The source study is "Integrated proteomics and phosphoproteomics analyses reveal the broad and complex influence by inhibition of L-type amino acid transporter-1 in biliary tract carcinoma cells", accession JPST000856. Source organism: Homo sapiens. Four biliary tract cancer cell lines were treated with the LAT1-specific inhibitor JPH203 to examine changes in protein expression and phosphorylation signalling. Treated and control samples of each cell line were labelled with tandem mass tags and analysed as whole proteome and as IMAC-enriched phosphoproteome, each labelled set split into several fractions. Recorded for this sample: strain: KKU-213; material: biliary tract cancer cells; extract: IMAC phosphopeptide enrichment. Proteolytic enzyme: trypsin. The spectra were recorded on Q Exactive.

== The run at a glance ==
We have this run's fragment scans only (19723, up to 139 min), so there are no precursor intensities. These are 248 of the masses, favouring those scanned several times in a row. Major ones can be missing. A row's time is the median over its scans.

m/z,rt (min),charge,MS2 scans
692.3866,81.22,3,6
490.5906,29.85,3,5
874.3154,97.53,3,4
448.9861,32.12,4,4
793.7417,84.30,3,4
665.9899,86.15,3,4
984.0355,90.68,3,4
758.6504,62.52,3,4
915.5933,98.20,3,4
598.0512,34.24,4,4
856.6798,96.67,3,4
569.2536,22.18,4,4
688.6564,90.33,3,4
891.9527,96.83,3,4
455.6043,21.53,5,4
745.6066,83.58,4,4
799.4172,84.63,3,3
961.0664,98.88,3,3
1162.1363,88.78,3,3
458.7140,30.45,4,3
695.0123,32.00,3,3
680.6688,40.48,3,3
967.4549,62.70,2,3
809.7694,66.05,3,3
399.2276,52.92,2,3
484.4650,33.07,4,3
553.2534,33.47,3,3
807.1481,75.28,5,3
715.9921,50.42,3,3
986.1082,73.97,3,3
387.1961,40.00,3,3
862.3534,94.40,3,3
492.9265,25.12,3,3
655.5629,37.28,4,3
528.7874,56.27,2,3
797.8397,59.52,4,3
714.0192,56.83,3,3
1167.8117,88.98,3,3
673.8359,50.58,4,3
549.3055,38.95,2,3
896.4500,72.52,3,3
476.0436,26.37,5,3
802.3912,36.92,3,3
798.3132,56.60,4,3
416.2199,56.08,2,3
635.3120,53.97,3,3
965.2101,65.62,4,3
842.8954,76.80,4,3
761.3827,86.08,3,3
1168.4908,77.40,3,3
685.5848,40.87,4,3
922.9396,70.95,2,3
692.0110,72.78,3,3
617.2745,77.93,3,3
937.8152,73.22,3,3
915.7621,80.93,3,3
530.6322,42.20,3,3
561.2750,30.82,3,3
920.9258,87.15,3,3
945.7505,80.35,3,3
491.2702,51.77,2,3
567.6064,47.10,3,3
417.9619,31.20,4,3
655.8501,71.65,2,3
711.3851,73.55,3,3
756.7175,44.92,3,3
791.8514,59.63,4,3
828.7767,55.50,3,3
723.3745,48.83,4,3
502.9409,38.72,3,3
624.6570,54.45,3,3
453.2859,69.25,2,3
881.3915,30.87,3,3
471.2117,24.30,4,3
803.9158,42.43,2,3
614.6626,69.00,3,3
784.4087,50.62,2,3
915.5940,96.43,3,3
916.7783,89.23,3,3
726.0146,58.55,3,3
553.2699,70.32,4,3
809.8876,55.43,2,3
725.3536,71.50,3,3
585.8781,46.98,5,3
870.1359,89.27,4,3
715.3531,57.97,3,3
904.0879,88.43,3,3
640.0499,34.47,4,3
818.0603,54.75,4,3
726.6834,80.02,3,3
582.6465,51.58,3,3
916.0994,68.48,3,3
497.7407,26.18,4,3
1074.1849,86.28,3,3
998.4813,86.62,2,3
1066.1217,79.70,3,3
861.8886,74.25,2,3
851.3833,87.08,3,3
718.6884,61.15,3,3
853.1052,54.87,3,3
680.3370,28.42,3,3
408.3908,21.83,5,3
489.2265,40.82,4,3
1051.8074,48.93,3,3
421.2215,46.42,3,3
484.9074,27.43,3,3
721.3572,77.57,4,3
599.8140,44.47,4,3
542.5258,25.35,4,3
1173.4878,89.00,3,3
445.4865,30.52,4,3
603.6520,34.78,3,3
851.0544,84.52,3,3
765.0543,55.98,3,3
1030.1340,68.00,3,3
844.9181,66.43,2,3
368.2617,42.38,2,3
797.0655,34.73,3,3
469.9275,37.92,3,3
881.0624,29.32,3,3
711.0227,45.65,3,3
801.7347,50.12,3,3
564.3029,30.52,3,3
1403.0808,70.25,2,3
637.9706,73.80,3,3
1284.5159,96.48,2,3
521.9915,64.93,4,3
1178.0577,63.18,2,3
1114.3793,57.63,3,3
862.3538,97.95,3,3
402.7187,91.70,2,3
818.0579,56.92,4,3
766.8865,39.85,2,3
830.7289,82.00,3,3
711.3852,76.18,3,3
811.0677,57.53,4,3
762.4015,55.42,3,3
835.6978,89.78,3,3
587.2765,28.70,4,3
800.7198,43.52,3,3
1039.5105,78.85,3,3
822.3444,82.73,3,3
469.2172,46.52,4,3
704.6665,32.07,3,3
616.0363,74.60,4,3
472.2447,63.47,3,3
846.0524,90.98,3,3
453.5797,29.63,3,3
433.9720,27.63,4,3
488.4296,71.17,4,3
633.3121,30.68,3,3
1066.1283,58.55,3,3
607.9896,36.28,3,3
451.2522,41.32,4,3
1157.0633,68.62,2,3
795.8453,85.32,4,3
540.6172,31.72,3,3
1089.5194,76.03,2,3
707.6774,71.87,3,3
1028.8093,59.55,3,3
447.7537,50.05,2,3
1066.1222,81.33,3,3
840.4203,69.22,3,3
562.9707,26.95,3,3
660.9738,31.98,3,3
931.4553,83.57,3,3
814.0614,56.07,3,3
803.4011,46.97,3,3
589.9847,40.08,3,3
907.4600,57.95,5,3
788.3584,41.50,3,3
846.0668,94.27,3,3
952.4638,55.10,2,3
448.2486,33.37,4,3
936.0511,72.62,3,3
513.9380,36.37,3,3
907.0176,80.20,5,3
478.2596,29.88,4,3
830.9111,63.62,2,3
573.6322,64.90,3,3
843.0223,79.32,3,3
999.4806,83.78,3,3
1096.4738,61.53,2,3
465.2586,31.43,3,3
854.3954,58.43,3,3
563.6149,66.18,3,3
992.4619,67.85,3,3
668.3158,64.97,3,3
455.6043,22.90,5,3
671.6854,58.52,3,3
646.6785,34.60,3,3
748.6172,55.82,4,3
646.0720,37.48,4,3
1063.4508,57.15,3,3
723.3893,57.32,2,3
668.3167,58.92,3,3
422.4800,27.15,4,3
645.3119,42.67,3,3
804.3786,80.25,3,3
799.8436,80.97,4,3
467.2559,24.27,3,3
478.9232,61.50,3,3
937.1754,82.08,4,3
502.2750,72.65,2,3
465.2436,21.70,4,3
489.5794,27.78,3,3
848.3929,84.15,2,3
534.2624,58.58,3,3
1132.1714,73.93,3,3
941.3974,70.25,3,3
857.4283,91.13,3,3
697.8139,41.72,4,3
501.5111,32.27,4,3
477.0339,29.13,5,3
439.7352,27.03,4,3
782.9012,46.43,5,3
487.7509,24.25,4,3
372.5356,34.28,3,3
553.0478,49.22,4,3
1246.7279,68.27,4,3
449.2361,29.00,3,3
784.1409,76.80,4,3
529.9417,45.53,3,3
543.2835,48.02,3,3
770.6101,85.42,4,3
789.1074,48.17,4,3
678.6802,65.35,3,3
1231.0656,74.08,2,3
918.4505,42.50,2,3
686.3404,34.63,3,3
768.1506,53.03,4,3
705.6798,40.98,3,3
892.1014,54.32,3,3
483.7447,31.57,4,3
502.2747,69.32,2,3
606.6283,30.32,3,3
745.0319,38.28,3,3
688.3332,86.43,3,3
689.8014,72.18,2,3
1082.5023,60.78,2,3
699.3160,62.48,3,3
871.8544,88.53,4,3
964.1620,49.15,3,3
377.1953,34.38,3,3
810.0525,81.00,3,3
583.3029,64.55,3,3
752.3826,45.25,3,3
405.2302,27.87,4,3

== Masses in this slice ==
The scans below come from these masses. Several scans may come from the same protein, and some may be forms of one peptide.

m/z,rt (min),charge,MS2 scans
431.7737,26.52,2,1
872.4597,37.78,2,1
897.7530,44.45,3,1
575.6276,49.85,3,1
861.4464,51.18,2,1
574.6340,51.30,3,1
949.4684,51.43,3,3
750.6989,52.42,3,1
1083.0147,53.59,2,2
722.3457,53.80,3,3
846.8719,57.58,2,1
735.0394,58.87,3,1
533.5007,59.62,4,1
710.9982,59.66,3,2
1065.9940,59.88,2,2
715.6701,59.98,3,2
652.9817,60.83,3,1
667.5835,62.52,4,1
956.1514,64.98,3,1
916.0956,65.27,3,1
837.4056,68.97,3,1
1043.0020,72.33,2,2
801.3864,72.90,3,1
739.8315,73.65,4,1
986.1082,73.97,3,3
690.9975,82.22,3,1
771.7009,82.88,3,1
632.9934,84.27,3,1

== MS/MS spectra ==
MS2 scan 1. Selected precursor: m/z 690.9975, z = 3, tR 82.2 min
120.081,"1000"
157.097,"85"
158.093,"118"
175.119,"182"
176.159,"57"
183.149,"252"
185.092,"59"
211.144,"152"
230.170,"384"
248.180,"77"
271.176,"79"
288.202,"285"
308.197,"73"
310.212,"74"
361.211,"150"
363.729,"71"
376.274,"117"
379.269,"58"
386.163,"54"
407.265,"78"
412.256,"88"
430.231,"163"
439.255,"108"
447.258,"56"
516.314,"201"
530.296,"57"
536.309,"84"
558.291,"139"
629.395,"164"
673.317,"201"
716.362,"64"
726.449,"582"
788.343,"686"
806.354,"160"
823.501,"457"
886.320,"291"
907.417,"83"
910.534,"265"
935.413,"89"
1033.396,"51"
Interpreted peaks:
mz,ion
175.119,y1+ +R
288.202,y2+ +L
516.314,y4+ +VE
629.395,y5+ +I
726.449,y6+ +P
363.729,y6++
823.501,y7+ +P
412.256,y7++
910.534,y8+ +S
361.211,b1+ +(tmt)-M
886.320,b5+
1033.396,b6+ +F
158.093,y1-NH3+
271.176,y2-NH3+
447.258,y8-NH3++
430.231,b2-H3PO4+
558.291,b3-H3PO4+
673.317,b4-H3PO4+
788.343,b5-H3PO4+
935.413,b6-H3PO4+
157.097,internal SP-CO
183.149,internal PI-CO
185.092,internal SP
211.144,internal PI
308.197,internal PPI
310.212,internal PIV
407.265,internal PPIV
439.255,internal PIVE
536.309,internal PPIVE
120.081,immonium F
230.170,tag ion
Candidate peptides:
* (tmt)-MS(ph)QDDFQSPPIVELR, probability 0.99
From: Engulfment and cell motility protein 2 (ELMO2, Q96JJ3)

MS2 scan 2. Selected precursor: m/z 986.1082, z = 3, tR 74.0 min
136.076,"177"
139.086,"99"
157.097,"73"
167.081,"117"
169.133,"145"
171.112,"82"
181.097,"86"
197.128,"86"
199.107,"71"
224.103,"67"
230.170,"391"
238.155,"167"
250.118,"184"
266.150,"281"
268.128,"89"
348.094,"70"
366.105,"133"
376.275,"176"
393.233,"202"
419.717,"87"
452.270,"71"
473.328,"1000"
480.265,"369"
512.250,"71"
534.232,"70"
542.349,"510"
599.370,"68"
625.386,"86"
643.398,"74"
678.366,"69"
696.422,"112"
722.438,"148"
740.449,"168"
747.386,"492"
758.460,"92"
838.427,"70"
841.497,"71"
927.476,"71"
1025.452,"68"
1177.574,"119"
Interpreted peaks:
mz,ion
376.275,y1+ +K(tmt)
473.328,y2+ +P
838.427,y5+ +PT(ph)S
419.717,y5++
393.233,b1+ +(tmt)-Y
480.265,b2+ +S
678.366,b4+ +PT
542.349,y3-H2O+
643.398,y4-H3PO4+
740.449,y5-H3PO4+
841.497,y6-H3PO4+
747.386,b5-H3PO4+
1025.452,b7-H3PO4+
452.270,a2+
169.133,internal PV-CO
171.112,internal PT-CO
181.097,internal PT-H2O
197.128,internal PV
199.107,internal PT
348.094,internal PTS(ph)-H2O
366.105,internal PTS(ph)
136.076,immonium Y
230.170,tag ion
Candidate peptides:
* (tmt)-YSPTS(ph)PT(ph)YSPTSPVYTPT(ph)SPK(tmt), probability 0.45
* (tmt)-YSPTS(ph)PTY(ph)SPTSPVYTPT(ph)SPK(tmt), probability 0.25
* (tmt)-YSPTSPT(ph)Y(ph)SPTSPVYTPTS(ph)PK(tmt), probability 0.25
Same sequence; the site is what is uncertain.
From: DNA-directed RNA polymerase II subunit RPB1 (POLR2A, P24928)

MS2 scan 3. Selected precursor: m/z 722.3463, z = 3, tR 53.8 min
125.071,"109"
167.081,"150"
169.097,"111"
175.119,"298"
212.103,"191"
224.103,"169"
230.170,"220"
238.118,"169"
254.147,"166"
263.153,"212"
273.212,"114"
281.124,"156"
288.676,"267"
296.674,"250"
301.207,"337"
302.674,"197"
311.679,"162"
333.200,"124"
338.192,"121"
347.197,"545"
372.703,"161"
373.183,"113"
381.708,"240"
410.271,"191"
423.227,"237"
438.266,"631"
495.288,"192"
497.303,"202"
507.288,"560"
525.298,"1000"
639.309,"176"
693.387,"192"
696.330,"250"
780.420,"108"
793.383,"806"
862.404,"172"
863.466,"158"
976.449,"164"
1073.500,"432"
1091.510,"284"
Interpreted peaks:
mz,ion
175.119,y1+ +R
639.309,y5+
696.330,y6+ +G
793.383,y7+ +P
301.207,b1+ +(tmt)-A
438.266,b2+ +H
525.298,b3+ +S
263.153,b3++
311.679,b4++ +P
693.387,b5+ +A
347.197,b5++
780.420,b6+ +S
862.404,y8-H3PO4+
976.449,y9-H3PO4+
1073.500,y10-H3PO4+
507.288,b3-H2O+
254.147,b3-H2O++
302.674,b4-H2O++
338.192,b5-H2O++
381.708,b6-H2O++
273.212,a1+
410.271,a2+
497.303,a3+
169.097,internal PA
212.103,internal PN
230.170,tag ion
Candidate peptides:
* (tmt)-AHSPASTLPNS(ph)PGSTFER, probability 0.98
From: Collagen alpha-1(XVII) chain (COL17A1, Q9UMD9)

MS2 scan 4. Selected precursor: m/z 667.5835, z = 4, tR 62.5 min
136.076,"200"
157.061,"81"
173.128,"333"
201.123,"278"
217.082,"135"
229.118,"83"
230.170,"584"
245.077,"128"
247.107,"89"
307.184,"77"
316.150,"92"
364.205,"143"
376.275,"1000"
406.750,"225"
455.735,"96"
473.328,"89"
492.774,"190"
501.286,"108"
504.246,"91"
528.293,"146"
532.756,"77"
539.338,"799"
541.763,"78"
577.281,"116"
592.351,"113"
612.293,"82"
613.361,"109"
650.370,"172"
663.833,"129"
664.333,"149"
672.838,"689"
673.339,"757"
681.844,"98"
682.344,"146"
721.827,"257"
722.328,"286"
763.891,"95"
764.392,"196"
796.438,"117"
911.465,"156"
Interpreted peaks:
mz,ion
376.275,y1+ +K(tmt)
539.338,y2+ +Y
796.438,y4+ +EQ
911.465,y5+ +D
541.763,b8++
577.281,b9++ +A
721.827,b12++ +SSD
650.370,y3-NH3+
613.361,b4-H3PO4+
307.184,b4-H3PO4++
364.205,b5-H3PO4++
504.246,b7-H2O++
492.774,b8-H3PO4++
532.756,b8-H2O++
528.293,b9-H3PO4++
672.838,b12-H3PO4++
173.128,internal IS-CO
201.123,internal IS
217.082,internal DE-CO
229.118,internal DI
245.077,internal DE
316.150,internal SDI
136.076,immonium Y
230.170,tag ion
673.339,b12-H3PO4++ isotope
722.328,b12++ isotope
Candidate peptides:
* (tmt)-RTGS(ph)NISGASSDISLDEQYK(tmt) as its M+1 isotope, probability 0.65
* (tmt)-RT(ph)GSNISGASSDISLDEQYK(tmt) as its M+1 isotope, probability 0.25
Same sequence; the site is what is uncertain.
From: Oxysterol-binding protein 1 (OSBP, P22059)

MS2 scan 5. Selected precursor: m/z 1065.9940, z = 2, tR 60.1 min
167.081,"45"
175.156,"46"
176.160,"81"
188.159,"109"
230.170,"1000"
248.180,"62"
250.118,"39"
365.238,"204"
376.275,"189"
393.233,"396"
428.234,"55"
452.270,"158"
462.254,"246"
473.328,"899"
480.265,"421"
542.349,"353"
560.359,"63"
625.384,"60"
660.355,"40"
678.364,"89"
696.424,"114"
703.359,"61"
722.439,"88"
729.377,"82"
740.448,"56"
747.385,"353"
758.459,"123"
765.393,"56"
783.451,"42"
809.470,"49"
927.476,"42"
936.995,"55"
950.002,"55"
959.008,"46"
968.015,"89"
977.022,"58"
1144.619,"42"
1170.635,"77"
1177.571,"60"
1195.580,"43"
Interpreted peaks:
mz,ion
376.275,y1+ +K(tmt)
473.328,y2+ +P
560.359,y3+ +S
758.459,y5+ +PT
393.233,b1+ +(tmt)-Y
480.265,b2+ +S
678.364,b4+ +PT
542.349,y3-H2O+
740.448,y5-H2O+
462.254,b2-H2O+
660.355,b4-H2O+
747.385,b5-H3PO4+
365.238,a1+
452.270,a2+
230.170,tag ion
Candidate peptides:
* (tmt)-YSPTS(ph)PTYS(ph)PTSPK(tmt), probability 0.35
* (tmt)-YSPTSPT(ph)YS(ph)PTSPK(tmt), probability 0.25
* (tmt)-YSPTSPTY(ph)S(ph)PTSPK(tmt), probability 0.15
* (tmt)-YSPTSPTYS(ph)PTS(ph)PK(tmt), probability 0.05
Same sequence; the site is what is uncertain.
From: DNA-directed RNA polymerase II subunit RPB1 (POLR2A, P24928), if the peptide is right

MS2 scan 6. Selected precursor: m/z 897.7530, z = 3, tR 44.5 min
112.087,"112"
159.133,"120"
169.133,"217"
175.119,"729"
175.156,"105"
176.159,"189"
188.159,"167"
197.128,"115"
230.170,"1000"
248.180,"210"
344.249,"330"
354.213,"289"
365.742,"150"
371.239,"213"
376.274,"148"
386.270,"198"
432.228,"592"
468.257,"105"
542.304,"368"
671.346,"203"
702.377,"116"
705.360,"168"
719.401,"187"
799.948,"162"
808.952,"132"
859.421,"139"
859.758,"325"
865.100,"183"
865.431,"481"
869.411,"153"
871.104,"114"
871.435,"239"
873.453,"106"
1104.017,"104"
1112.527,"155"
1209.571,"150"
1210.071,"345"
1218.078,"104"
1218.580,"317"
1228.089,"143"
Interpreted peaks:
mz,ion
175.119,y1+ +R
371.239,y3+ +PV
542.304,y5+ +GN
671.346,y6+ +E
386.270,b1+ +(tmt)-R
719.401,b4+ +GFE
432.228,b6++ +GS
354.213,y3-NH3+
468.257,y4-NH3+
869.411,y8-H3PO4+
702.377,b4-NH3+
865.100,p-H3PO4+++
169.133,internal PV-CO
197.128,internal PV
112.087,immonium R-NH3
230.170,tag ion
865.431,p-H3PO4+++ isotope
Candidate peptides:
* (tmt)-RGFEGSC(cam)SQK(tmt)ES(ph)EEGNPVR, probability 0.80
* (tmt)-RGFEGSC(cam)S(ph)QK(tmt)ESEEGNPVR, probability 0.05
Same sequence; the site is what is uncertain.
From: 17S U2 SnRNP complex component HTATSF1 (HTATSF1, O43719)

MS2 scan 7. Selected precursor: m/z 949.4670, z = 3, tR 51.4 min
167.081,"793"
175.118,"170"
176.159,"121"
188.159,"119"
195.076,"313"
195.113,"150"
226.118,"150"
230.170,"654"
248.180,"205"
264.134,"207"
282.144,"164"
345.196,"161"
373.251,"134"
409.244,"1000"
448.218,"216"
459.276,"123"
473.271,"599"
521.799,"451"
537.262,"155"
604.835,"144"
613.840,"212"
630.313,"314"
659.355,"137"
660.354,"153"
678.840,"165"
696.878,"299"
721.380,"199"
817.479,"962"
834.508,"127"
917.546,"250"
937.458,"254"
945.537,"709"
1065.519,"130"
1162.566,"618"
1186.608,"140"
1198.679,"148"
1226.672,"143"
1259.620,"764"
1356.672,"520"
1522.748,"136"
Interpreted peaks:
mz,ion
175.118,y1+ +R
537.262,y5+
721.380,y7+ +AL
937.458,y9+ +SE
1065.519,y10+ +Q
1162.566,y11+ +P
1259.620,y12+ +P
630.313,y12++
1356.672,y13+ +P
678.840,y13++
345.196,b1+ +(tmt)-D
817.479,b3+ +K(tmt)D
409.244,b3++
945.537,b4+ +Q
473.271,b4++
521.799,b5++ +P
1226.672,b7+ +PS
613.840,b7++
1522.748,y15-H3PO4+
604.835,b7-H2O++
696.878,b9-H3PO4++
917.546,a4+
1198.679,a7+
195.113,internal PP
226.118,internal QP
264.134,internal PPS-H2O
282.144,internal PPS
230.170,tag ion
Candidate peptides:
* (tmt)-DK(tmt)DQPPSPS(ph)PPPQSEALSSTSR, probability 0.95
From: Vacuolar fusion protein MON1 homolog B (MON1B, Q7L1V2)

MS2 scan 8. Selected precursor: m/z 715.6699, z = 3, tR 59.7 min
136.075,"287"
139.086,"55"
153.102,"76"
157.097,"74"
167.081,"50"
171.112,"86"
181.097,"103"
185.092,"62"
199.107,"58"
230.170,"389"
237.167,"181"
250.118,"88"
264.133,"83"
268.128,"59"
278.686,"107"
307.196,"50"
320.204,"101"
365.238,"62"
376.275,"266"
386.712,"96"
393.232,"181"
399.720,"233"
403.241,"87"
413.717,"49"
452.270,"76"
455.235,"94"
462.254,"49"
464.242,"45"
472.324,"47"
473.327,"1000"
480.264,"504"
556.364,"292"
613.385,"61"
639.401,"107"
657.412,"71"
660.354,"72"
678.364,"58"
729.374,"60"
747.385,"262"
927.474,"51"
Interpreted peaks:
mz,ion
376.275,y1+ +K(tmt)
473.327,y2+ +P
237.167,y2++
393.232,b1+ +(tmt)-Y
480.264,b2+ +S
678.364,b4+ +PT
556.364,y3-H3PO4+
278.686,y3-H3PO4++
657.412,y4-H3PO4+
462.254,b2-H2O+
660.354,b4-H2O+
747.385,b5-H3PO4+
365.238,a1+
452.270,a2+
157.097,internal SP-CO
167.081,internal SP-H2O
171.112,internal PT-CO
181.097,internal PT-H2O
185.092,internal SP
199.107,internal PT
136.075,immonium Y
230.170,tag ion
Candidate peptides:
* (tmt)-YSPTS(ph)PTYSPTT(ph)PK(tmt), probability 0.55
* (tmt)-YSPTSPTYS(ph)PTT(ph)PK(tmt), probability 0.25
* (tmt)-YSPTSPTY(ph)SPTT(ph)PK(tmt), probability 0.05
* (tmt)-YSPTSPT(ph)YSPTT(ph)PK(tmt), probability 0.05
Same sequence; the site is what is uncertain.
From: DNA-directed RNA polymerase II subunit RPB1 (POLR2A, P24928)

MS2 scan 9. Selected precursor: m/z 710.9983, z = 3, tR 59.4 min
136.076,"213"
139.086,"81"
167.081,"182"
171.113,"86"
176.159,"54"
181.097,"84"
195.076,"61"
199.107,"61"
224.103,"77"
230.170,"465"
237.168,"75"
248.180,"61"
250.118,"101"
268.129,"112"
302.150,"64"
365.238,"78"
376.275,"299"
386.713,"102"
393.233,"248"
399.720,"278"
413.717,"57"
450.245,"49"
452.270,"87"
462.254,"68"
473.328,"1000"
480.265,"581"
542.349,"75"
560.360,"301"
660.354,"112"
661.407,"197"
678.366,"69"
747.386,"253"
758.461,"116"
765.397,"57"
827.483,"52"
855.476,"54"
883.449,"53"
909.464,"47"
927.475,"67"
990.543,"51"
Interpreted peaks:
mz,ion
376.275,y1+ +K(tmt)
473.328,y2+ +P
237.168,y2++
560.360,y3+ +S
661.407,y4+ +T
758.461,y5+ +P
393.233,b1+ +(tmt)-Y
480.265,b2+ +S
678.366,b4+ +PT
765.397,b5+ +S
542.349,y3-H2O+
827.483,y6-H3PO4+
990.543,y7-H3PO4+
462.254,b2-H2O+
660.354,b4-H2O+
747.386,b5-H2O+
365.238,a1+
452.270,a2+
171.113,internal PT-CO
181.097,internal PT-H2O
199.107,internal PT
136.076,immonium Y
230.170,tag ion
Candidate peptides:
* (tmt)-YSPTSPT(ph)YS(ph)PTSPK(tmt), probability 0.55
* (tmt)-YSPTS(ph)PTYS(ph)PTSPK(tmt), probability 0.40
Same sequence; the site is what is uncertain.
From: DNA-directed RNA polymerase II subunit RPB1 (POLR2A, P24928)

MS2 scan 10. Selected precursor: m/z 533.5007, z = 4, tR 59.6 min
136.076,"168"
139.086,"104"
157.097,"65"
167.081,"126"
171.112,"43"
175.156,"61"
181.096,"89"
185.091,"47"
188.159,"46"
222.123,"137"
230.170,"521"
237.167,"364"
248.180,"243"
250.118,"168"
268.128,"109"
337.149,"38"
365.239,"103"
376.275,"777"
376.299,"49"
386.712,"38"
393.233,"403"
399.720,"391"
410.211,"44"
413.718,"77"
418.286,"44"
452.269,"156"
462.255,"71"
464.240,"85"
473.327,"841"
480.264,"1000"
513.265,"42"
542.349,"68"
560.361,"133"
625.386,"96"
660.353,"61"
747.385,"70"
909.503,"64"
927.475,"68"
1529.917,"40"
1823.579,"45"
Interpreted peaks:
mz,ion
376.275,y1+ +K(tmt)
473.327,y2+ +P
237.167,y2++
560.361,y3+ +S
393.233,b1+ +(tmt)-Y
480.264,b2+ +S
542.349,y3-H2O+
462.255,b2-H2O+
660.353,b4-H2O+
747.385,b5-H3PO4+
365.239,a1+
452.269,a2+
157.097,internal SP-CO
167.081,internal SP-H2O
185.091,internal SP
136.076,immonium Y
230.170,tag ion
Candidate peptides:
* (tmt)-YSPTS(ph)PTYS(ph)PTSPK(tmt), probability 0.35
* (tmt)-YSPTS(ph)PT(ph)YSPTSPK(tmt), probability 0.10
* (tmt)-YSPTS(ph)PTYSPT(ph)SPK(tmt), probability 0.05
* (tmt)-YSPT(ph)SPTYS(ph)PTSPK(tmt), probability 0.05
Same sequence; the site is what is uncertain.
From: DNA-directed RNA polymerase II subunit RPB1 (POLR2A, P24928), if the peptide is right

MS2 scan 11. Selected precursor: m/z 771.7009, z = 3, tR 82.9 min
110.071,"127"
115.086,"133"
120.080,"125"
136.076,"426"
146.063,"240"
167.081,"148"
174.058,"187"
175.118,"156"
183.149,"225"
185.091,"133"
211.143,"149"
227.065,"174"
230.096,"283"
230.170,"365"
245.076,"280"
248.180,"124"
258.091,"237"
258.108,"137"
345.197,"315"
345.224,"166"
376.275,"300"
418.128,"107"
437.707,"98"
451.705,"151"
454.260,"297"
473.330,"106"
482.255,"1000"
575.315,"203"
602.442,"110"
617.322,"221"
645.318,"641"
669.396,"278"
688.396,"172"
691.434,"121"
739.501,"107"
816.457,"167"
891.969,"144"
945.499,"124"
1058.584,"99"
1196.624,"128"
Interpreted peaks:
mz,ion
175.118,y1+ +R
345.224,y3+ +LG
575.315,y5+ +TE
688.396,y6+ +L
816.457,y7+ +Q
945.499,y8+ +E
1058.584,y9+ +L
345.197,b1+ +(tmt)-D
482.255,b2+ +H
645.318,b3+ +Y
451.705,b5++ +PC(cam)
454.260,a2+
617.322,a3+
230.096,internal PC(cam)-CO
258.091,internal PC(cam)
258.108,internal EQ
110.071,immonium H
136.076,immonium Y
230.170,tag ion
Candidate peptides:
* (tmt)-DHYPC(cam)VSS(ph)LEQLTELGR, probability 0.60
* (tmt)-DHYPC(cam)VS(ph)SLEQLTELGR, probability 0.35
Same sequence; the site is what is uncertain.
From: Cytoskeleton-associated protein 2 (CKAP2, Q8WWK9)

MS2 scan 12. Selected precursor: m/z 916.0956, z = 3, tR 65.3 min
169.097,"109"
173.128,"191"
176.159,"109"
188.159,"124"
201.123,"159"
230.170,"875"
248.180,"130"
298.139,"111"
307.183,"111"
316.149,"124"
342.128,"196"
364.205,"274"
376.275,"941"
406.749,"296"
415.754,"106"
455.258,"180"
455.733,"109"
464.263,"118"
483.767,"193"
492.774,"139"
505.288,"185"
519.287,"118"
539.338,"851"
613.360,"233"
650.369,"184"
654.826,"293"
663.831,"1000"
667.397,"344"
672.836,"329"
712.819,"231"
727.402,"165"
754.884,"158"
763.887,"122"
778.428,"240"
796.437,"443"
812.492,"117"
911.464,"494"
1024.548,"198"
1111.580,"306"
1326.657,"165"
Interpreted peaks:
mz,ion
376.275,y1+ +K(tmt)
539.338,y2+ +Y
667.397,y3+ +Q
796.437,y4+ +E
911.464,y5+ +D
1024.548,y6+ +L
1111.580,y7+ +S
650.369,y3-NH3+
778.428,y4-H2O+
613.360,b4-H3PO4+
307.183,b4-H3PO4++
727.402,b5-H3PO4+
364.205,b5-H3PO4++
464.263,b7-H3PO4++
492.774,b8-H3PO4++
712.819,b12-H3PO4++
173.128,internal IS-CO
201.123,internal IS
298.139,internal DIS-H2O
316.149,internal DIS
230.170,tag ion
Candidate peptides:
* (tmt)-RTGS(ph)NISGASS(ph)DISLDEQYK(tmt), probability 0.40
* (tmt)-RTGS(ph)NISGAS(ph)SDISLDEQYK(tmt), probability 0.25
* (tmt)-RT(ph)GSNISGASS(ph)DISLDEQYK(tmt), probability 0.20
* (tmt)-RT(ph)GSNISGAS(ph)SDISLDEQYK(tmt), probability 0.10
Same sequence; the site is what is uncertain.
From: Oxysterol-binding protein 1 (OSBP, P22059)

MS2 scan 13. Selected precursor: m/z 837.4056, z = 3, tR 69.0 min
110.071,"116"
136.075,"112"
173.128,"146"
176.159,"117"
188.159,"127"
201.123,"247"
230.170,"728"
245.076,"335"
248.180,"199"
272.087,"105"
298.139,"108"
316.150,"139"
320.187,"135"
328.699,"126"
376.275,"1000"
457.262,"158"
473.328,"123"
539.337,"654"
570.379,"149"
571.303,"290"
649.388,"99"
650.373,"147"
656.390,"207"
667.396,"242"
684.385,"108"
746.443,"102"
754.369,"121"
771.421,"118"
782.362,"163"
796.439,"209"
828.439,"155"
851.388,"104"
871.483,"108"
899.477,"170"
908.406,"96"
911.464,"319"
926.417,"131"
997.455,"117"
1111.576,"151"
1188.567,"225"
Interpreted peaks:
mz,ion
376.275,y1+ +K(tmt)
539.337,y2+ +Y
667.396,y3+ +Q
796.439,y4+ +E
911.464,y5+ +D
1111.576,y7+ +SL
782.362,b5+
926.417,b7+ +SG
997.455,b8+ +A
649.388,y3-H2O+
650.373,y3-NH3+
457.262,b3-H3PO4+
571.303,b4-H3PO4+
684.385,b5-H3PO4+
771.421,b6-H3PO4+
851.388,b6-H2O+
828.439,b7-H3PO4+
908.406,b7-H2O+
899.477,b8-H3PO4+
1188.567,b11-H3PO4+
754.369,a5+
173.128,internal IS-CO
201.123,internal IS
245.076,internal DE
298.139,internal SDI-H2O
316.150,internal SDI
136.075,immonium Y
230.170,tag ion
Candidate peptides:
* (tmt)-TGS(ph)NISGASSDISLDEQYK(tmt), probability 0.90
* (tmt)-T(ph)GSNISGASSDISLDEQYK(tmt), probability 0.10
Same sequence; the site is what is uncertain.
From: Oxysterol-binding protein 1 (OSBP, P22059)

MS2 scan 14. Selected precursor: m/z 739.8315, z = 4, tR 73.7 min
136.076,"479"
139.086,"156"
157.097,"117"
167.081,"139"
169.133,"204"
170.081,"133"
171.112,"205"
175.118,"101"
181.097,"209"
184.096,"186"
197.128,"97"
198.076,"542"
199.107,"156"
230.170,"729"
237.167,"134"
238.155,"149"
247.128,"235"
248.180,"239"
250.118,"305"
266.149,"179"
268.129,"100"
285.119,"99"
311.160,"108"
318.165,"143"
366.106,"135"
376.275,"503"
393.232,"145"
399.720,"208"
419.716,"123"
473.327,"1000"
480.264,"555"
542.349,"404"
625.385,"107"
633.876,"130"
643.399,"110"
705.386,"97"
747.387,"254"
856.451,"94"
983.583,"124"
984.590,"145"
Interpreted peaks:
mz,ion
376.275,y1+ +K(tmt)
473.327,y2+ +P
237.167,y2++
419.716,y5++ +PTS(ph)
393.232,b1+ +(tmt)-Y
480.264,b2+ +S
542.349,y3-H3PO4+
643.399,y4-H3PO4+
747.387,b5-H3PO4+
366.106,internal PTS(ph)
136.076,immonium Y
230.170,tag ion
Candidate peptides:
* (tmt)-YSPTS(ph)PT(ph)YSPTSPVYTPTS(ph)PK(tmt), probability 0.75
From: DNA-directed RNA polymerase II subunit RPB1 (POLR2A, P24928), if the peptide is right

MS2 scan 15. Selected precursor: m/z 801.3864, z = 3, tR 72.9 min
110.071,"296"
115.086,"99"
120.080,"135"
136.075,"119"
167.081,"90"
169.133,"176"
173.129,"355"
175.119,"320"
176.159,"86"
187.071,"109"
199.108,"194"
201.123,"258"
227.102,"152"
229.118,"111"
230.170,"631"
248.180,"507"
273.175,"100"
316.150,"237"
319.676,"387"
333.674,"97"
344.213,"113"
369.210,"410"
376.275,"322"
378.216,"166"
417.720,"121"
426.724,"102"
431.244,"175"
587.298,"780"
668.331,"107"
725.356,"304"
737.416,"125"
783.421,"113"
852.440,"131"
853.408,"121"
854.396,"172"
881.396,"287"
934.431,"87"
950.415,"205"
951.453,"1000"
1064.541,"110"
Interpreted peaks:
mz,ion
175.119,y1+ +R
725.356,y6+
854.396,y7+ +E
951.453,y8+ +P
1064.541,y9+ +L
344.213,b1+ +(tmt)-N
431.244,b2+ +S
881.396,b6+
934.431,y8-NH3+
587.298,b4-H3PO4+
783.421,b6-H3PO4+
950.415,b7-H2O+
173.129,internal SL-CO
187.071,internal DA
199.108,internal PE-CO
201.123,internal SL
227.102,internal PE
229.118,internal LD
316.150,internal SLD
136.075,immonium Y
230.170,tag ion
Candidate peptides:
* (tmt)-NSSS(ph)PVSLDAALPESSNVYR, probability 0.60
* (tmt)-NSS(ph)SPVSLDAALPESSNVYR, probability 0.25
Same sequence; the site is what is uncertain.
From: Ubiquitin carboxyl-terminal hydrolase 54 (USP54, Q70EL1)

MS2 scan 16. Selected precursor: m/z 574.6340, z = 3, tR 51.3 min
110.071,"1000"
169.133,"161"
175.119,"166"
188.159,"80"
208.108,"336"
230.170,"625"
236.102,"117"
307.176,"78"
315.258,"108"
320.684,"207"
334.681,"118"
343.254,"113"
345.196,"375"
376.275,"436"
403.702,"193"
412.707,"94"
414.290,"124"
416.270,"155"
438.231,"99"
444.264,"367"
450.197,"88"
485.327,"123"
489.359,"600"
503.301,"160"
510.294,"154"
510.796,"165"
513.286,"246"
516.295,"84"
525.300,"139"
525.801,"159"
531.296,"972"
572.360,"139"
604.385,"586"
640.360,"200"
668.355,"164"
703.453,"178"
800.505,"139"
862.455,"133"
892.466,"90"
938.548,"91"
Interpreted peaks:
mz,ion
376.275,y1+ +K(tmt)
489.359,y2+ +L
604.385,y3+ +D
703.453,y4+ +V
800.505,y5+ +P
345.196,b1+ +(tmt)-D
444.264,b2+ +V
531.296,b3+ +S
668.355,b4+ +H
334.681,b4++
640.360,y10-H3PO4++
513.286,b3-H2O+
412.707,b6-H3PO4++
416.270,a2+
503.301,a3+
110.071,immonium H
230.170,tag ion
Candidate peptides:
* (tmt)-DVSHSS(ph)PVDLK(tmt), probability 0.65
* (tmt)-DVSHS(ph)SPVDLK(tmt), probability 0.30
Same sequence; the site is what is uncertain.
From: Ligand-dependent corepressor (LCOR, Q96JN0)

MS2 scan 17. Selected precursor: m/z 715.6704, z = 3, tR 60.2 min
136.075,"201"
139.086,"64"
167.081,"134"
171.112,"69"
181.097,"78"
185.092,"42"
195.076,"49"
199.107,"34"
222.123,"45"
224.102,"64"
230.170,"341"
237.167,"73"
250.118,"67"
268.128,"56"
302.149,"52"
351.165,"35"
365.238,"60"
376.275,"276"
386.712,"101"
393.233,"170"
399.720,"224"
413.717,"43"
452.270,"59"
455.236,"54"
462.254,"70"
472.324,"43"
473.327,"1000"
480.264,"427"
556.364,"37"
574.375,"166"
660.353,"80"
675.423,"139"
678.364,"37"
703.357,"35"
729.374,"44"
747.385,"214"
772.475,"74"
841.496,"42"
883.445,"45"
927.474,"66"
Interpreted peaks:
mz,ion
376.275,y1+ +K(tmt)
473.327,y2+ +P
237.167,y2++
574.375,y3+ +T
675.423,y4+ +T
772.475,y5+ +P
393.233,b1+ +(tmt)-Y
480.264,b2+ +S
678.364,b4+ +PT
556.364,y3-H2O+
841.496,y6-H3PO4+
462.254,b2-H2O+
660.353,b4-H2O+
747.385,b5-H3PO4+
365.238,a1+
452.270,a2+
167.081,internal SP-H2O
171.112,internal PT-CO
181.097,internal PT-H2O
185.092,internal SP
199.107,internal PT
136.075,immonium Y
230.170,tag ion
Candidate peptides:
* (tmt)-YSPTS(ph)PTYS(ph)PTTPK(tmt), probability 0.85
* (tmt)-YSPTSPT(ph)YS(ph)PTTPK(tmt), probability 0.05
Same sequence; the site is what is uncertain.
From: DNA-directed RNA polymerase II subunit RPB1 (POLR2A, P24928)

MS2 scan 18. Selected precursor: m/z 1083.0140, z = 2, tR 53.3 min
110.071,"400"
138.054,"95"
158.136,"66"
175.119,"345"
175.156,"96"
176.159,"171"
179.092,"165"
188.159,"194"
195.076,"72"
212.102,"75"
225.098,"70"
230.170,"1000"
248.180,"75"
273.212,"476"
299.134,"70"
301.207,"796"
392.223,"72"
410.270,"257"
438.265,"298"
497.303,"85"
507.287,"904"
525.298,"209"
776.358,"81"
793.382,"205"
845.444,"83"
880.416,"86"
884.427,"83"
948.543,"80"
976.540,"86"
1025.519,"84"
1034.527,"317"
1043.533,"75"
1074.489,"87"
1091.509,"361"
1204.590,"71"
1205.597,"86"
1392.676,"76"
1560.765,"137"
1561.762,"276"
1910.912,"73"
The same neutral mass as scan 3, in a different charge state and at about the same time. A modification may sit on another residue here, which would move the fragments between the two sites. The peaks in common include that scan's b1+, b2+, y1+ and y7+.
Interpreted peaks:
mz,ion
175.119,y1+ +R
793.382,y7+
880.416,y8+ +S
1091.509,y10+ +PN
1204.590,y11+ +L
1392.676,y13+ +ST
1560.765,y15+ +PA
301.207,b1+ +(tmt)-A
438.265,b2+ +H
776.358,y7-NH3+
507.287,b3-H3PO4+
976.540,b8-H3PO4+
273.212,a1+
410.270,a2+
212.102,internal PN
299.134,internal PNS
110.071,immonium H
230.170,tag ion
1205.597,y11+ isotope
Candidate peptides:
* (tmt)-AHS(ph)PASTLPNSPGSTFER, probability 0.98
From: Collagen alpha-1(XVII) chain (COL17A1, Q9UMD9)

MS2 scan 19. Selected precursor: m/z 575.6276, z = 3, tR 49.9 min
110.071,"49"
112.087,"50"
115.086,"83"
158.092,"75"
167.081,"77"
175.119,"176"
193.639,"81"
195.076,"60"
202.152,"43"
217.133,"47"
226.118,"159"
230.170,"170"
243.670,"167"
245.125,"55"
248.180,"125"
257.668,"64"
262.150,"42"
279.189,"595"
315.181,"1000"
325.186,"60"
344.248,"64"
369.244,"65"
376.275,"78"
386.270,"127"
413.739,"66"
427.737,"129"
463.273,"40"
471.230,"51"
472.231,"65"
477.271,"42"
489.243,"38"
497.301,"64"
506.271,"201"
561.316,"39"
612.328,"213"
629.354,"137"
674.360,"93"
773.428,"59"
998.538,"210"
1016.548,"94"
Interpreted peaks:
mz,ion
175.119,y1+ +R
262.150,y2+ +S
506.271,y4+ +PF
386.270,b1+ +(tmt)-R
193.639,b1++
257.668,b2++ +Q
629.354,b3+ +D
315.181,b3++
427.737,b5++ +PQ
477.271,b6++ +V
158.092,y1-NH3+
245.125,y2-NH3+
489.243,y4-NH3+
674.360,y6-H3PO4+
773.428,y7-H3PO4+
998.538,y9-H3PO4+
497.301,b2-NH3+
612.328,b3-NH3+
561.316,b8-H3PO4++
226.118,internal PQ
325.186,internal PQV
112.087,immonium R-NH3
230.170,tag ion
Candidate peptides:
* (tmt)-RQDPQVVS(ph)PFSR, probability 0.99
From: Transcriptional repressor NF-X1 (NFX1, Q12986)

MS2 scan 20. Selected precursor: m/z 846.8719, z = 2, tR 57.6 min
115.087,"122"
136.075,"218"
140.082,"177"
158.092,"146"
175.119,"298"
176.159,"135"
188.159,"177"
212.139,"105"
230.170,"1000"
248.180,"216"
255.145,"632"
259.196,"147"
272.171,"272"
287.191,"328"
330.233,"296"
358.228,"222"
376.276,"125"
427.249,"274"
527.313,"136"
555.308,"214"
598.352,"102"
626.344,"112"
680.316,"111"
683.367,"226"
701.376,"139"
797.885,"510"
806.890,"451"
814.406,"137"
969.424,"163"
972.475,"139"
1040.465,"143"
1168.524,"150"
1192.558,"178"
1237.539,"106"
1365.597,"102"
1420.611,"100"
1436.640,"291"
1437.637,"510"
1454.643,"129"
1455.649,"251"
Interpreted peaks:
mz,ion
175.119,y1+ +R
272.171,y2+ +P
680.316,y6+
969.424,y9+ +GMT
1040.465,y10+ +A
1168.524,y11+ +Q
287.191,b1+ +(tmt)-G
358.228,b2+ +A
158.092,y1-NH3+
255.145,y2-NH3+
1237.539,y12-H3PO4+
427.249,b3-H3PO4+
555.308,b4-H3PO4+
626.344,b5-H3PO4+
683.367,b6-H3PO4+
814.406,b7-H3PO4+
972.475,b9-H3PO4+
1192.558,b11-H3PO4+
259.196,a1+
330.233,a2+
797.885,p-H3PO4++
136.075,immonium Y
230.170,tag ion
Candidate peptides:
* (tmt)-GAS(ph)QAGMTGYGMPR, probability 0.99
From: Transgelin-2 (TAGLN2, P37802) (or a close relative)

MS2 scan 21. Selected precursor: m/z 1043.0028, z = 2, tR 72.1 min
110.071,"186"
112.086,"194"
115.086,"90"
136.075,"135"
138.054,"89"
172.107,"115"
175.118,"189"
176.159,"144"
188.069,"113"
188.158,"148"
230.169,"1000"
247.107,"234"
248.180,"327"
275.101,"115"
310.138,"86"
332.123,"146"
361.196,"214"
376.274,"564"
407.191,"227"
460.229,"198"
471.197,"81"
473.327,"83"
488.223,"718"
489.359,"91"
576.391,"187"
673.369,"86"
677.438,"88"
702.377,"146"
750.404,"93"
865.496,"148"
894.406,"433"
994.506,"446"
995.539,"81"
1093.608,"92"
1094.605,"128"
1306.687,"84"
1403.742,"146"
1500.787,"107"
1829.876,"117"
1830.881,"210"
Interpreted peaks:
mz,ion
376.274,y1+ +K(tmt)
489.359,y2+ +L
576.391,y3+ +S
677.438,y4+ +T
865.496,y6+ +GM
1093.608,y8+ +VE
750.404,y12++
275.101,b2-H3PO4+
332.123,b3-H3PO4+
488.223,b4-H3PO4+
894.406,b8-H3PO4+
310.138,internal PPD
407.191,internal PPPD
112.086,immonium R-NH3
136.075,immonium Y
230.169,tag ion
Candidate peptides:
* (ac)-S(ph)YGRPPPDVEGMTSLK(tmt), probability 0.99
From: Serine/arginine-rich splicing factor 2 (SRSF2, Q01130)

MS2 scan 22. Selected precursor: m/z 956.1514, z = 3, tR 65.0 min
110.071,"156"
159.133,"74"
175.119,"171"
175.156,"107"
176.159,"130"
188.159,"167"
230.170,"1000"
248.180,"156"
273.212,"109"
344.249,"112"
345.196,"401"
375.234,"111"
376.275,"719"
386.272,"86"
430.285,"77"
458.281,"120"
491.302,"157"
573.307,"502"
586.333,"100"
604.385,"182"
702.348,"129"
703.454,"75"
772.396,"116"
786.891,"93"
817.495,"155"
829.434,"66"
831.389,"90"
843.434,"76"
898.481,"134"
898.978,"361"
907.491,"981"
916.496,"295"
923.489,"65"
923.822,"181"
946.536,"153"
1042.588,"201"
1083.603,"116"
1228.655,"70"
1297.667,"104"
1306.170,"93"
Interpreted peaks:
mz,ion
376.275,y1+ +K(tmt)
491.302,y2+ +D
604.385,y3+ +L
703.454,y4+ +V
817.495,y5+ +N
946.536,y6+ +E
1083.603,y7+ +H
345.196,b1+ +(tmt)-D
458.281,b2+ +L
573.307,b3+ +D
702.348,b4+ +E
831.389,b5+ +E
786.891,b10-H3PO4++
843.434,b11-H3PO4++
430.285,a2+
923.489,p-H3PO4+++
110.071,immonium H
230.170,tag ion
923.822,p-H3PO4+++ isotope
Candidate peptides:
* (tmt)-DLDEEGS(ph)EK(tmt)ELHENVLDK(tmt), probability 0.99
From: 17S U2 SnRNP complex component HTATSF1 (HTATSF1, O43719)

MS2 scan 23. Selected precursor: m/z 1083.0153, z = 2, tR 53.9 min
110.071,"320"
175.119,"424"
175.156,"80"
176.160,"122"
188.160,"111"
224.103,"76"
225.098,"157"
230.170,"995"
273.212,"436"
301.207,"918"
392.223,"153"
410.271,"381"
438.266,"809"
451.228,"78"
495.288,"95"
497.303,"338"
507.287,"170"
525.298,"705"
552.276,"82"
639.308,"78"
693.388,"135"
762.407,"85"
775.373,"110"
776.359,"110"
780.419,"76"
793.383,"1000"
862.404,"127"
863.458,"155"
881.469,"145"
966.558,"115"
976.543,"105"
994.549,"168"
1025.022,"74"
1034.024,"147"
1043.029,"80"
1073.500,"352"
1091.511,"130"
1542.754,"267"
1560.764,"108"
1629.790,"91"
Same neutral mass as scan 3, in a different charge state and at about the same time. The peaks in common include that scan's b1+, b2+, b3+, b5+, b6+, y1+, y5+ and y7+.
Interpreted peaks:
mz,ion
175.119,y1+ +R
451.228,y3+ +FE
552.276,y4+ +T
639.308,y5+ +S
793.383,y7+ +PG
301.207,b1+ +(tmt)-A
438.266,b2+ +H
525.298,b3+ +S
693.388,b5+ +PA
780.419,b6+ +S
881.469,b7+ +T
994.549,b8+ +L
775.373,y7-H2O+
776.359,y7-NH3+
862.404,y8-H3PO4+
1073.500,y10-H3PO4+
1542.754,y15-H3PO4+
1629.790,y16-H3PO4+
507.287,b3-H2O+
762.407,b6-H2O+
863.458,b7-H2O+
976.543,b8-H2O+
273.212,a1+
410.271,a2+
497.303,a3+
966.558,a8+
1034.024,p-H3PO4++
225.098,internal HS
110.071,immonium H
230.170,tag ion
Candidate peptides:
* (tmt)-AHSPASTLPNS(ph)PGSTFER, probability 0.99
From: Collagen alpha-1(XVII) chain (COL17A1, Q9UMD9)

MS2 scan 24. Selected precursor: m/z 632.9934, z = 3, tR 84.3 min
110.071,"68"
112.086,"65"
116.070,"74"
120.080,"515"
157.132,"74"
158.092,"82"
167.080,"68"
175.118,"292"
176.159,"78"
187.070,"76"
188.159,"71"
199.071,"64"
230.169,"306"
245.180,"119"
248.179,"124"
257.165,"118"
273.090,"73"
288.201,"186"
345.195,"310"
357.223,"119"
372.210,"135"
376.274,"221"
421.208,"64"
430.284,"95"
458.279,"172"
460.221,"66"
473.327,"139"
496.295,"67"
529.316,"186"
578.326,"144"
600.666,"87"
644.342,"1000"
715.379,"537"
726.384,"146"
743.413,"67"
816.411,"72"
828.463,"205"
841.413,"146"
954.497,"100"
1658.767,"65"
Interpreted peaks:
mz,ion
175.118,y1+ +R
288.201,y2+ +L
345.195,b1+ +(tmt)-D
458.279,b2+ +L
529.316,b3+ +A
644.342,b4+ +D
715.379,b5+ +A
828.463,b6+ +L
158.092,y1-NH3+
357.223,y3-H3PO4+
257.165,y4-H3PO4++
743.413,y6-H3PO4+
372.210,y6-H3PO4++
578.326,y10-H3PO4++
430.284,a2+
187.070,internal AD
112.086,immonium R-NH3
230.169,tag ion
Candidate peptides:
* (tmt)-DLADALLDTERS(ph)LR, probability 0.95
From: Autophagy-related protein 2 homolog A (ATG2A, Q2TAZ0)

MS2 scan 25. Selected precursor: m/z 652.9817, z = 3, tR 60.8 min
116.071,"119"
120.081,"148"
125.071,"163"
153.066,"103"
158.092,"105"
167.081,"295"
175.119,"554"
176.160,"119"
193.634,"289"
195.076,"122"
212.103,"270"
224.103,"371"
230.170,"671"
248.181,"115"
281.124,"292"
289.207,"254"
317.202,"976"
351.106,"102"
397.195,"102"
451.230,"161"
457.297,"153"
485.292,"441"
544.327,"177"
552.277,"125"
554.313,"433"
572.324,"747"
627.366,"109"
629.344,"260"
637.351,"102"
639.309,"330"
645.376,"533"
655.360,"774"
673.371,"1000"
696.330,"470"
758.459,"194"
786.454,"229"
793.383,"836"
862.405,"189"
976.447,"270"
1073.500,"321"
Against scan 23, the neutral mass is about 208.09 Da lighter. The peaks in common include that scan's y1+, y3+, y4+, y5+ and y7+. Shifted by that mass: scan 23's b3+ to 317.202 (b1+ here), b5+ to 485.292 (b3+ here), b6+ to 572.324 (b4+ here), b7+ to 673.371 (b5+ here), b8+ to 786.454 (b6+ here).
Interpreted peaks:
mz,ion
175.119,y1+ +R
451.230,y3+ +FE
552.277,y4+ +T
639.309,y5+ +S
696.330,y6+ +G
793.383,y7+ +P
397.195,y7++
317.202,b1+ +(tmt)-S
485.292,b3+ +PA
572.324,b4+ +S
673.371,b5+ +T
786.454,b6+ +L
158.092,y1-NH3+
862.405,y8-H3PO4+
976.447,y9-H3PO4+
1073.500,y10-H3PO4+
554.313,b4-H2O+
655.360,b5-H2O+
289.207,a1+
457.297,a3+
544.327,a4+
645.376,a5+
758.459,a6+
212.103,internal PN
120.081,immonium F
230.170,tag ion
Candidate peptides:
* (tmt)-SPASTLPNS(ph)PGSTFER, probability 0.99
From: Collagen alpha-1(XVII) chain (COL17A1, Q9UMD9)

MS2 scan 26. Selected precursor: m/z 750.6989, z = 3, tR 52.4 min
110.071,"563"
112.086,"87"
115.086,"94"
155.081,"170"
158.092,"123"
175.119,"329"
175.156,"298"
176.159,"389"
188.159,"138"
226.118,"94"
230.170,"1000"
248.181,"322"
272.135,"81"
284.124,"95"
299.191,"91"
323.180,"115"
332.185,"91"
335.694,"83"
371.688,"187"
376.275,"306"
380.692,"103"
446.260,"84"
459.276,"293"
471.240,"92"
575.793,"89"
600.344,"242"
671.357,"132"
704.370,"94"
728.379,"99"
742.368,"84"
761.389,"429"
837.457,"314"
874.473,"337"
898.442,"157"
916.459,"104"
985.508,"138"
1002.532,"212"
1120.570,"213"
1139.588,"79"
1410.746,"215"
Interpreted peaks:
mz,ion
175.119,y1+ +R
704.370,y7+
761.389,y8+ +G
874.473,y9+ +L
1002.532,y10+ +Q
1139.588,y11+ +H
323.180,b4++
380.692,b5++ +N(deam)
158.092,y1-NH3+
985.508,y10-NH3+
471.240,b3-H2O+
742.368,b5-H2O+
371.688,b5-H2O++
575.793,b9-H3PO4++
110.071,immonium H
112.086,immonium R-NH3
230.170,tag ion
Candidate peptides:
* (tmt)-SGDRN(deam)GLT(ph)HQLGGLSQGSR, probability 0.90
From: NF-kappa-B-activating protein (NKAP, Q8N5F7)

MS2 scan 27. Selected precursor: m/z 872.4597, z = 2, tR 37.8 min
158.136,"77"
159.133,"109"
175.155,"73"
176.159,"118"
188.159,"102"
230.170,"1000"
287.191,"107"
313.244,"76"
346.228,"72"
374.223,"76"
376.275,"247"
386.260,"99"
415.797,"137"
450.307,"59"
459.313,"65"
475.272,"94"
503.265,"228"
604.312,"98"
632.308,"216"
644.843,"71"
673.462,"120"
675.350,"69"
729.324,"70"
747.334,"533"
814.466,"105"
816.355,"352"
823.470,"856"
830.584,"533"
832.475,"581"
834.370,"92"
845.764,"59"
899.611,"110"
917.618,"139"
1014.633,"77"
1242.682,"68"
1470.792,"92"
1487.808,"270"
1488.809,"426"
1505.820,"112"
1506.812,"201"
Interpreted peaks:
mz,ion
376.275,y1+ +K(tmt)
830.584,y3+ +PK(tmt)
287.191,b1+ +(tmt)-G
374.223,b2+ +S
503.265,b3+ +E
632.308,b4+ +E
747.334,b5+ +D
899.611,y4-H3PO4+
450.307,y4-H3PO4++
1014.633,y5-H3PO4+
729.324,b5-H2O+
816.355,b6-H3PO4+
346.228,a2+
475.272,a3+
604.312,a4+
823.470,p-H3PO4++
230.170,tag ion
Candidate peptides:
* (tmt)-GSEEDS(ph)PK(tmt)K(tmt), probability 0.99
From: 17S U2 SnRNP complex component HTATSF1 (HTATSF1, O43719)

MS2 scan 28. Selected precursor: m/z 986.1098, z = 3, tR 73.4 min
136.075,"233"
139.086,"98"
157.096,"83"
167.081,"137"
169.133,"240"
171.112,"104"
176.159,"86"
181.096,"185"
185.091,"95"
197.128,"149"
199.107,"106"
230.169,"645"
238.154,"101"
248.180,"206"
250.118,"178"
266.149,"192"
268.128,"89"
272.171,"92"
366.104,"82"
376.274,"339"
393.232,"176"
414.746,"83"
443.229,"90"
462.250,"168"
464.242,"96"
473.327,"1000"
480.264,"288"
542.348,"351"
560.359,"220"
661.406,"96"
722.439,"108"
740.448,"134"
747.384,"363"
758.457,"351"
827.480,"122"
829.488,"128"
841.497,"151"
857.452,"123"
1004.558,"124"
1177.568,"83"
Interpreted peaks:
mz,ion
376.274,y1+ +K(tmt)
473.327,y2+ +P
560.359,y3+ +S
661.406,y4+ +T
758.457,y5+ +P
393.232,b1+ +(tmt)-Y
480.264,b2+ +S
542.348,y3-H2O+
272.171,y3-NH3++
740.448,y5-H2O+
841.497,y6-H3PO4+
1004.558,y7-H3PO4+
462.250,b2-H2O+
747.384,b5-H3PO4+
157.096,internal SP-CO
167.081,internal SP-H2O
169.133,internal PV-CO
171.112,internal PT-CO
181.096,internal PT-H2O
185.091,internal SP
197.128,internal PV
199.107,internal PT
366.104,internal PTS(ph)
136.075,immonium Y
230.169,tag ion
Candidate peptides:
* (tmt)-YSPTS(ph)PTY(ph)SPTSPVYT(ph)PTSPK(tmt), probability 0.55
* (tmt)-YSPTS(ph)PT(ph)YSPTSPVYT(ph)PTSPK(tmt), probability 0.40
Same sequence; the site is what is uncertain.
From: DNA-directed RNA polymerase II subunit RPB1 (POLR2A, P24928)

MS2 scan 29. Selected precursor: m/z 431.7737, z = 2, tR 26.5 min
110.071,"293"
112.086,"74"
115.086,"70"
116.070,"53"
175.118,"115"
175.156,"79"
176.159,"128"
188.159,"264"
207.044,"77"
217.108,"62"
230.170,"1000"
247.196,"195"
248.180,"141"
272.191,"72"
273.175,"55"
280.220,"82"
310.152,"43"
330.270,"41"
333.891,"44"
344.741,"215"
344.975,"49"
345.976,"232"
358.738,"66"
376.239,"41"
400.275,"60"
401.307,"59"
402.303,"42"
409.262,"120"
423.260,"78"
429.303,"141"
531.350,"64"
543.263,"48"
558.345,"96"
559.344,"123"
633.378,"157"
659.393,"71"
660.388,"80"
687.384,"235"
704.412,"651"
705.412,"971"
Interpreted peaks: no ion series assigned
Candidate peptides: unassigned

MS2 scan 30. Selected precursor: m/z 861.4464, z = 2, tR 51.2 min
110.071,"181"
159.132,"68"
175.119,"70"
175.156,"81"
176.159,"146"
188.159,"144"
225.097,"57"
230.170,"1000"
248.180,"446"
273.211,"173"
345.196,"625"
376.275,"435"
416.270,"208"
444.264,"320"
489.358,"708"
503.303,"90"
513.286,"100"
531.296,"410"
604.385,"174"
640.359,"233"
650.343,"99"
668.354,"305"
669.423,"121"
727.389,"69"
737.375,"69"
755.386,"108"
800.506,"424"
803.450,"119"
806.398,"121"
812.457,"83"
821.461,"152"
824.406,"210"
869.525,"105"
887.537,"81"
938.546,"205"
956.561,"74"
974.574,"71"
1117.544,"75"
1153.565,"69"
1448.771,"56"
Interpreted peaks:
mz,ion
376.275,y1+ +K(tmt)
489.358,y2+ +L
604.385,y3+ +D
800.506,y5+ +PV
345.196,b1+ +(tmt)-D
444.264,b2+ +V
531.296,b3+ +S
668.354,b4+ +H
755.386,b5+ +S
869.525,y6-H3PO4+
956.561,y7-H3PO4+
640.359,y10-H3PO4++
513.286,b3-H2O+
650.343,b4-H2O+
737.375,b5-H2O+
824.406,b6-H3PO4+
416.270,a2+
503.303,a3+
727.389,a5+
812.457,p-H3PO4++
225.097,internal SH
110.071,immonium H
230.170,tag ion
Candidate peptides:
* (tmt)-DVSHSS(ph)PVDLK(tmt), probability 0.95
From: Ligand-dependent corepressor (LCOR, Q96JN0)

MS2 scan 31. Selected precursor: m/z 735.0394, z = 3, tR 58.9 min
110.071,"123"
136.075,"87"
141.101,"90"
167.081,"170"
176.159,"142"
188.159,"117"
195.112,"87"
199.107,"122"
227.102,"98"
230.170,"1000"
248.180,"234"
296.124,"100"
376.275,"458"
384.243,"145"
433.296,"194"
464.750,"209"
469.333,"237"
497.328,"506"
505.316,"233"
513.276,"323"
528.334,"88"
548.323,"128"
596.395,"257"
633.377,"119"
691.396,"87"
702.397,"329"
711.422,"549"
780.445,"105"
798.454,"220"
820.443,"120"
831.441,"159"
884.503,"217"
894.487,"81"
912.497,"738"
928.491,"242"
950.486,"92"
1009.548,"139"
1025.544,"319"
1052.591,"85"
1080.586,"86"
Interpreted peaks:
mz,ion
376.275,y1+ +K(tmt)
505.316,y2+ +E
633.377,y3+ +Q
384.243,b2+ +(tmt)-PG
497.328,b3+ +L
596.395,b4+ +V
711.422,b5+ +D
798.454,b6+ +S
912.497,b7+ +N
1009.548,b8+ +P
1080.586,b9+ +A
702.397,y4-H3PO4+
831.441,y5-H3PO4+
928.491,y6-H3PO4+
464.750,y6-H3PO4++
1025.544,y7-H3PO4+
513.276,y7-H3PO4++
780.445,b6-H2O+
894.487,b7-H2O+
469.333,a3+
884.503,a7+
1052.591,a9+
195.112,internal PP
199.107,internal PE-CO
227.102,internal PE
230.170,tag ion
Candidate peptides:
* (tmt)-PGLVDSNPAPPES(ph)QEK(tmt), probability 0.99
From: Cytochrome c oxidase copper chaperone (COX17, Q14061)

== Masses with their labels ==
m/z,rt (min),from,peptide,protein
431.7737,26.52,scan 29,no label,-
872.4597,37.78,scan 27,(tmt)-GSEEDS(ph)PK(tmt)K(tmt),HTATSF1
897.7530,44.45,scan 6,(tmt)-RGFEGSC(cam)SQK(tmt)ES(ph)EEGNPVR (site uncertain),HTATSF1
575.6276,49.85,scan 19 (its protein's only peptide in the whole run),(tmt)-RQDPQVVS(ph)PFSR,NFX1 (rests on one peptide)
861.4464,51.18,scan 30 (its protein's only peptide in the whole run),(tmt)-DVSHSS(ph)PVDLK(tmt),LCOR (rests on one peptide)
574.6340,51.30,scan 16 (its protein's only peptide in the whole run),(tmt)-DVSHSS(ph)PVDLK(tmt) (site uncertain),LCOR (rests on one peptide)
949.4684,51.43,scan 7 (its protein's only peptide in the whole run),(tmt)-DK(tmt)DQPPSPS(ph)PPPQSEALSSTSR,MON1B (rests on one peptide)
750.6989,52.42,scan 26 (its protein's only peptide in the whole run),(tmt)-SGDRN(deam)GLT(ph)HQLGGLSQGSR,NKAP (rests on one peptide)
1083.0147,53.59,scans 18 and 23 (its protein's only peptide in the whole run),(tmt)-AHSPASTLPNS(ph)PGSTFER,COL17A1 (rests on one peptide)
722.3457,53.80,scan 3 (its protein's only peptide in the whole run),(tmt)-AHSPASTLPNS(ph)PGSTFER,COL17A1 (rests on one peptide)
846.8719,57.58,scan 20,(tmt)-GAS(ph)QAGMTGYGMPR,TAGLN2 (or a close relative)
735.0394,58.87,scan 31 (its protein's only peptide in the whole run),(tmt)-PGLVDSNPAPPES(ph)QEK(tmt),COX17 (rests on one peptide)
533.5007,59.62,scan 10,(tmt)-YSPTS(ph)PTYS(ph)PTSPK(tmt) (only a guess),"POLR2A, if the peptide is right"
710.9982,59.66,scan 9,(tmt)-YSPTSPT(ph)YS(ph)PTSPK(tmt) (site uncertain),POLR2A
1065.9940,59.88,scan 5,(tmt)-YSPTS(ph)PTYS(ph)PTSPK(tmt) (only a guess),"POLR2A, if the peptide is right"
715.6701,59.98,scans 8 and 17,(tmt)-YSPTS(ph)PTYS(ph)PTTPK(tmt) (site uncertain),POLR2A
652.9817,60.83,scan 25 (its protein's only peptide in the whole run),(tmt)-SPASTLPNS(ph)PGSTFER,COL17A1 (rests on one peptide)
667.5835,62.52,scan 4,(tmt)-RTGS(ph)NISGASSDISLDEQYK(tmt) as its M+1 isotope (site uncertain),OSBP
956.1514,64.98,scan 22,(tmt)-DLDEEGS(ph)EK(tmt)ELHENVLDK(tmt),HTATSF1
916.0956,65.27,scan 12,(tmt)-RTGS(ph)NISGASS(ph)DISLDEQYK(tmt) (site uncertain),OSBP
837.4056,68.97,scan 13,(tmt)-TGS(ph)NISGASSDISLDEQYK(tmt) (site uncertain),OSBP
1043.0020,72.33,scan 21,(ac)-S(ph)YGRPPPDVEGMTSLK(tmt),SRSF2
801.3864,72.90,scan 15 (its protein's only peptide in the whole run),(tmt)-NSSS(ph)PVSLDAALPESSNVYR (site uncertain),USP54 (rests on one peptide)
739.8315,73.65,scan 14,(tmt)-YSPTS(ph)PT(ph)YSPTSPVYTPTS(ph)PK(tmt) (uncertain),"POLR2A, if the peptide is right"
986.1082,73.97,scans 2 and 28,(tmt)-YSPTS(ph)PTY(ph)SPTSPVYT(ph)PTSPK(tmt) (site uncertain),POLR2A
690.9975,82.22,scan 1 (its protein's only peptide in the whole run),(tmt)-MS(ph)QDDFQSPPIVELR,ELMO2 (rests on one peptide)
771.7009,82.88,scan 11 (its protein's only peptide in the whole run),(tmt)-DHYPC(cam)VSS(ph)LEQLTELGR (site uncertain),CKAP2 (rests on one peptide)
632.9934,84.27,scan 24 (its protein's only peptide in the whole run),(tmt)-DLADALLDTERS(ph)LR,ATG2A (rests on one peptide)

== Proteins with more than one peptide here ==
- Scans 2, 8, 9, 17 and 28: 3 peptides of DNA-directed RNA polymerase II subunit RPB1 (POLR2A, P24928). These scans cover residues 1874-1922 of its 1970 residues. Scans 5, 10 and 14 may belong here too.
- Scans 3, 18, 23 and 25: 2 peptides of Collagen alpha-1(XVII) chain (COL17A1, Q9UMD9). These scans cover residues 83-100 of its 1497 residues.
- Scans 4, 12 and 13: 2 peptides of Oxysterol-binding protein 1 (OSBP, P22059). These scans cover residues 376-395 of its 807 residues.
- Scans 6, 22 and 27: 3 peptides of 17S U2 SnRNP complex component HTATSF1 (HTATSF1, O43719). These scans cover residues 474-501 and 573-590 of its 755 residues.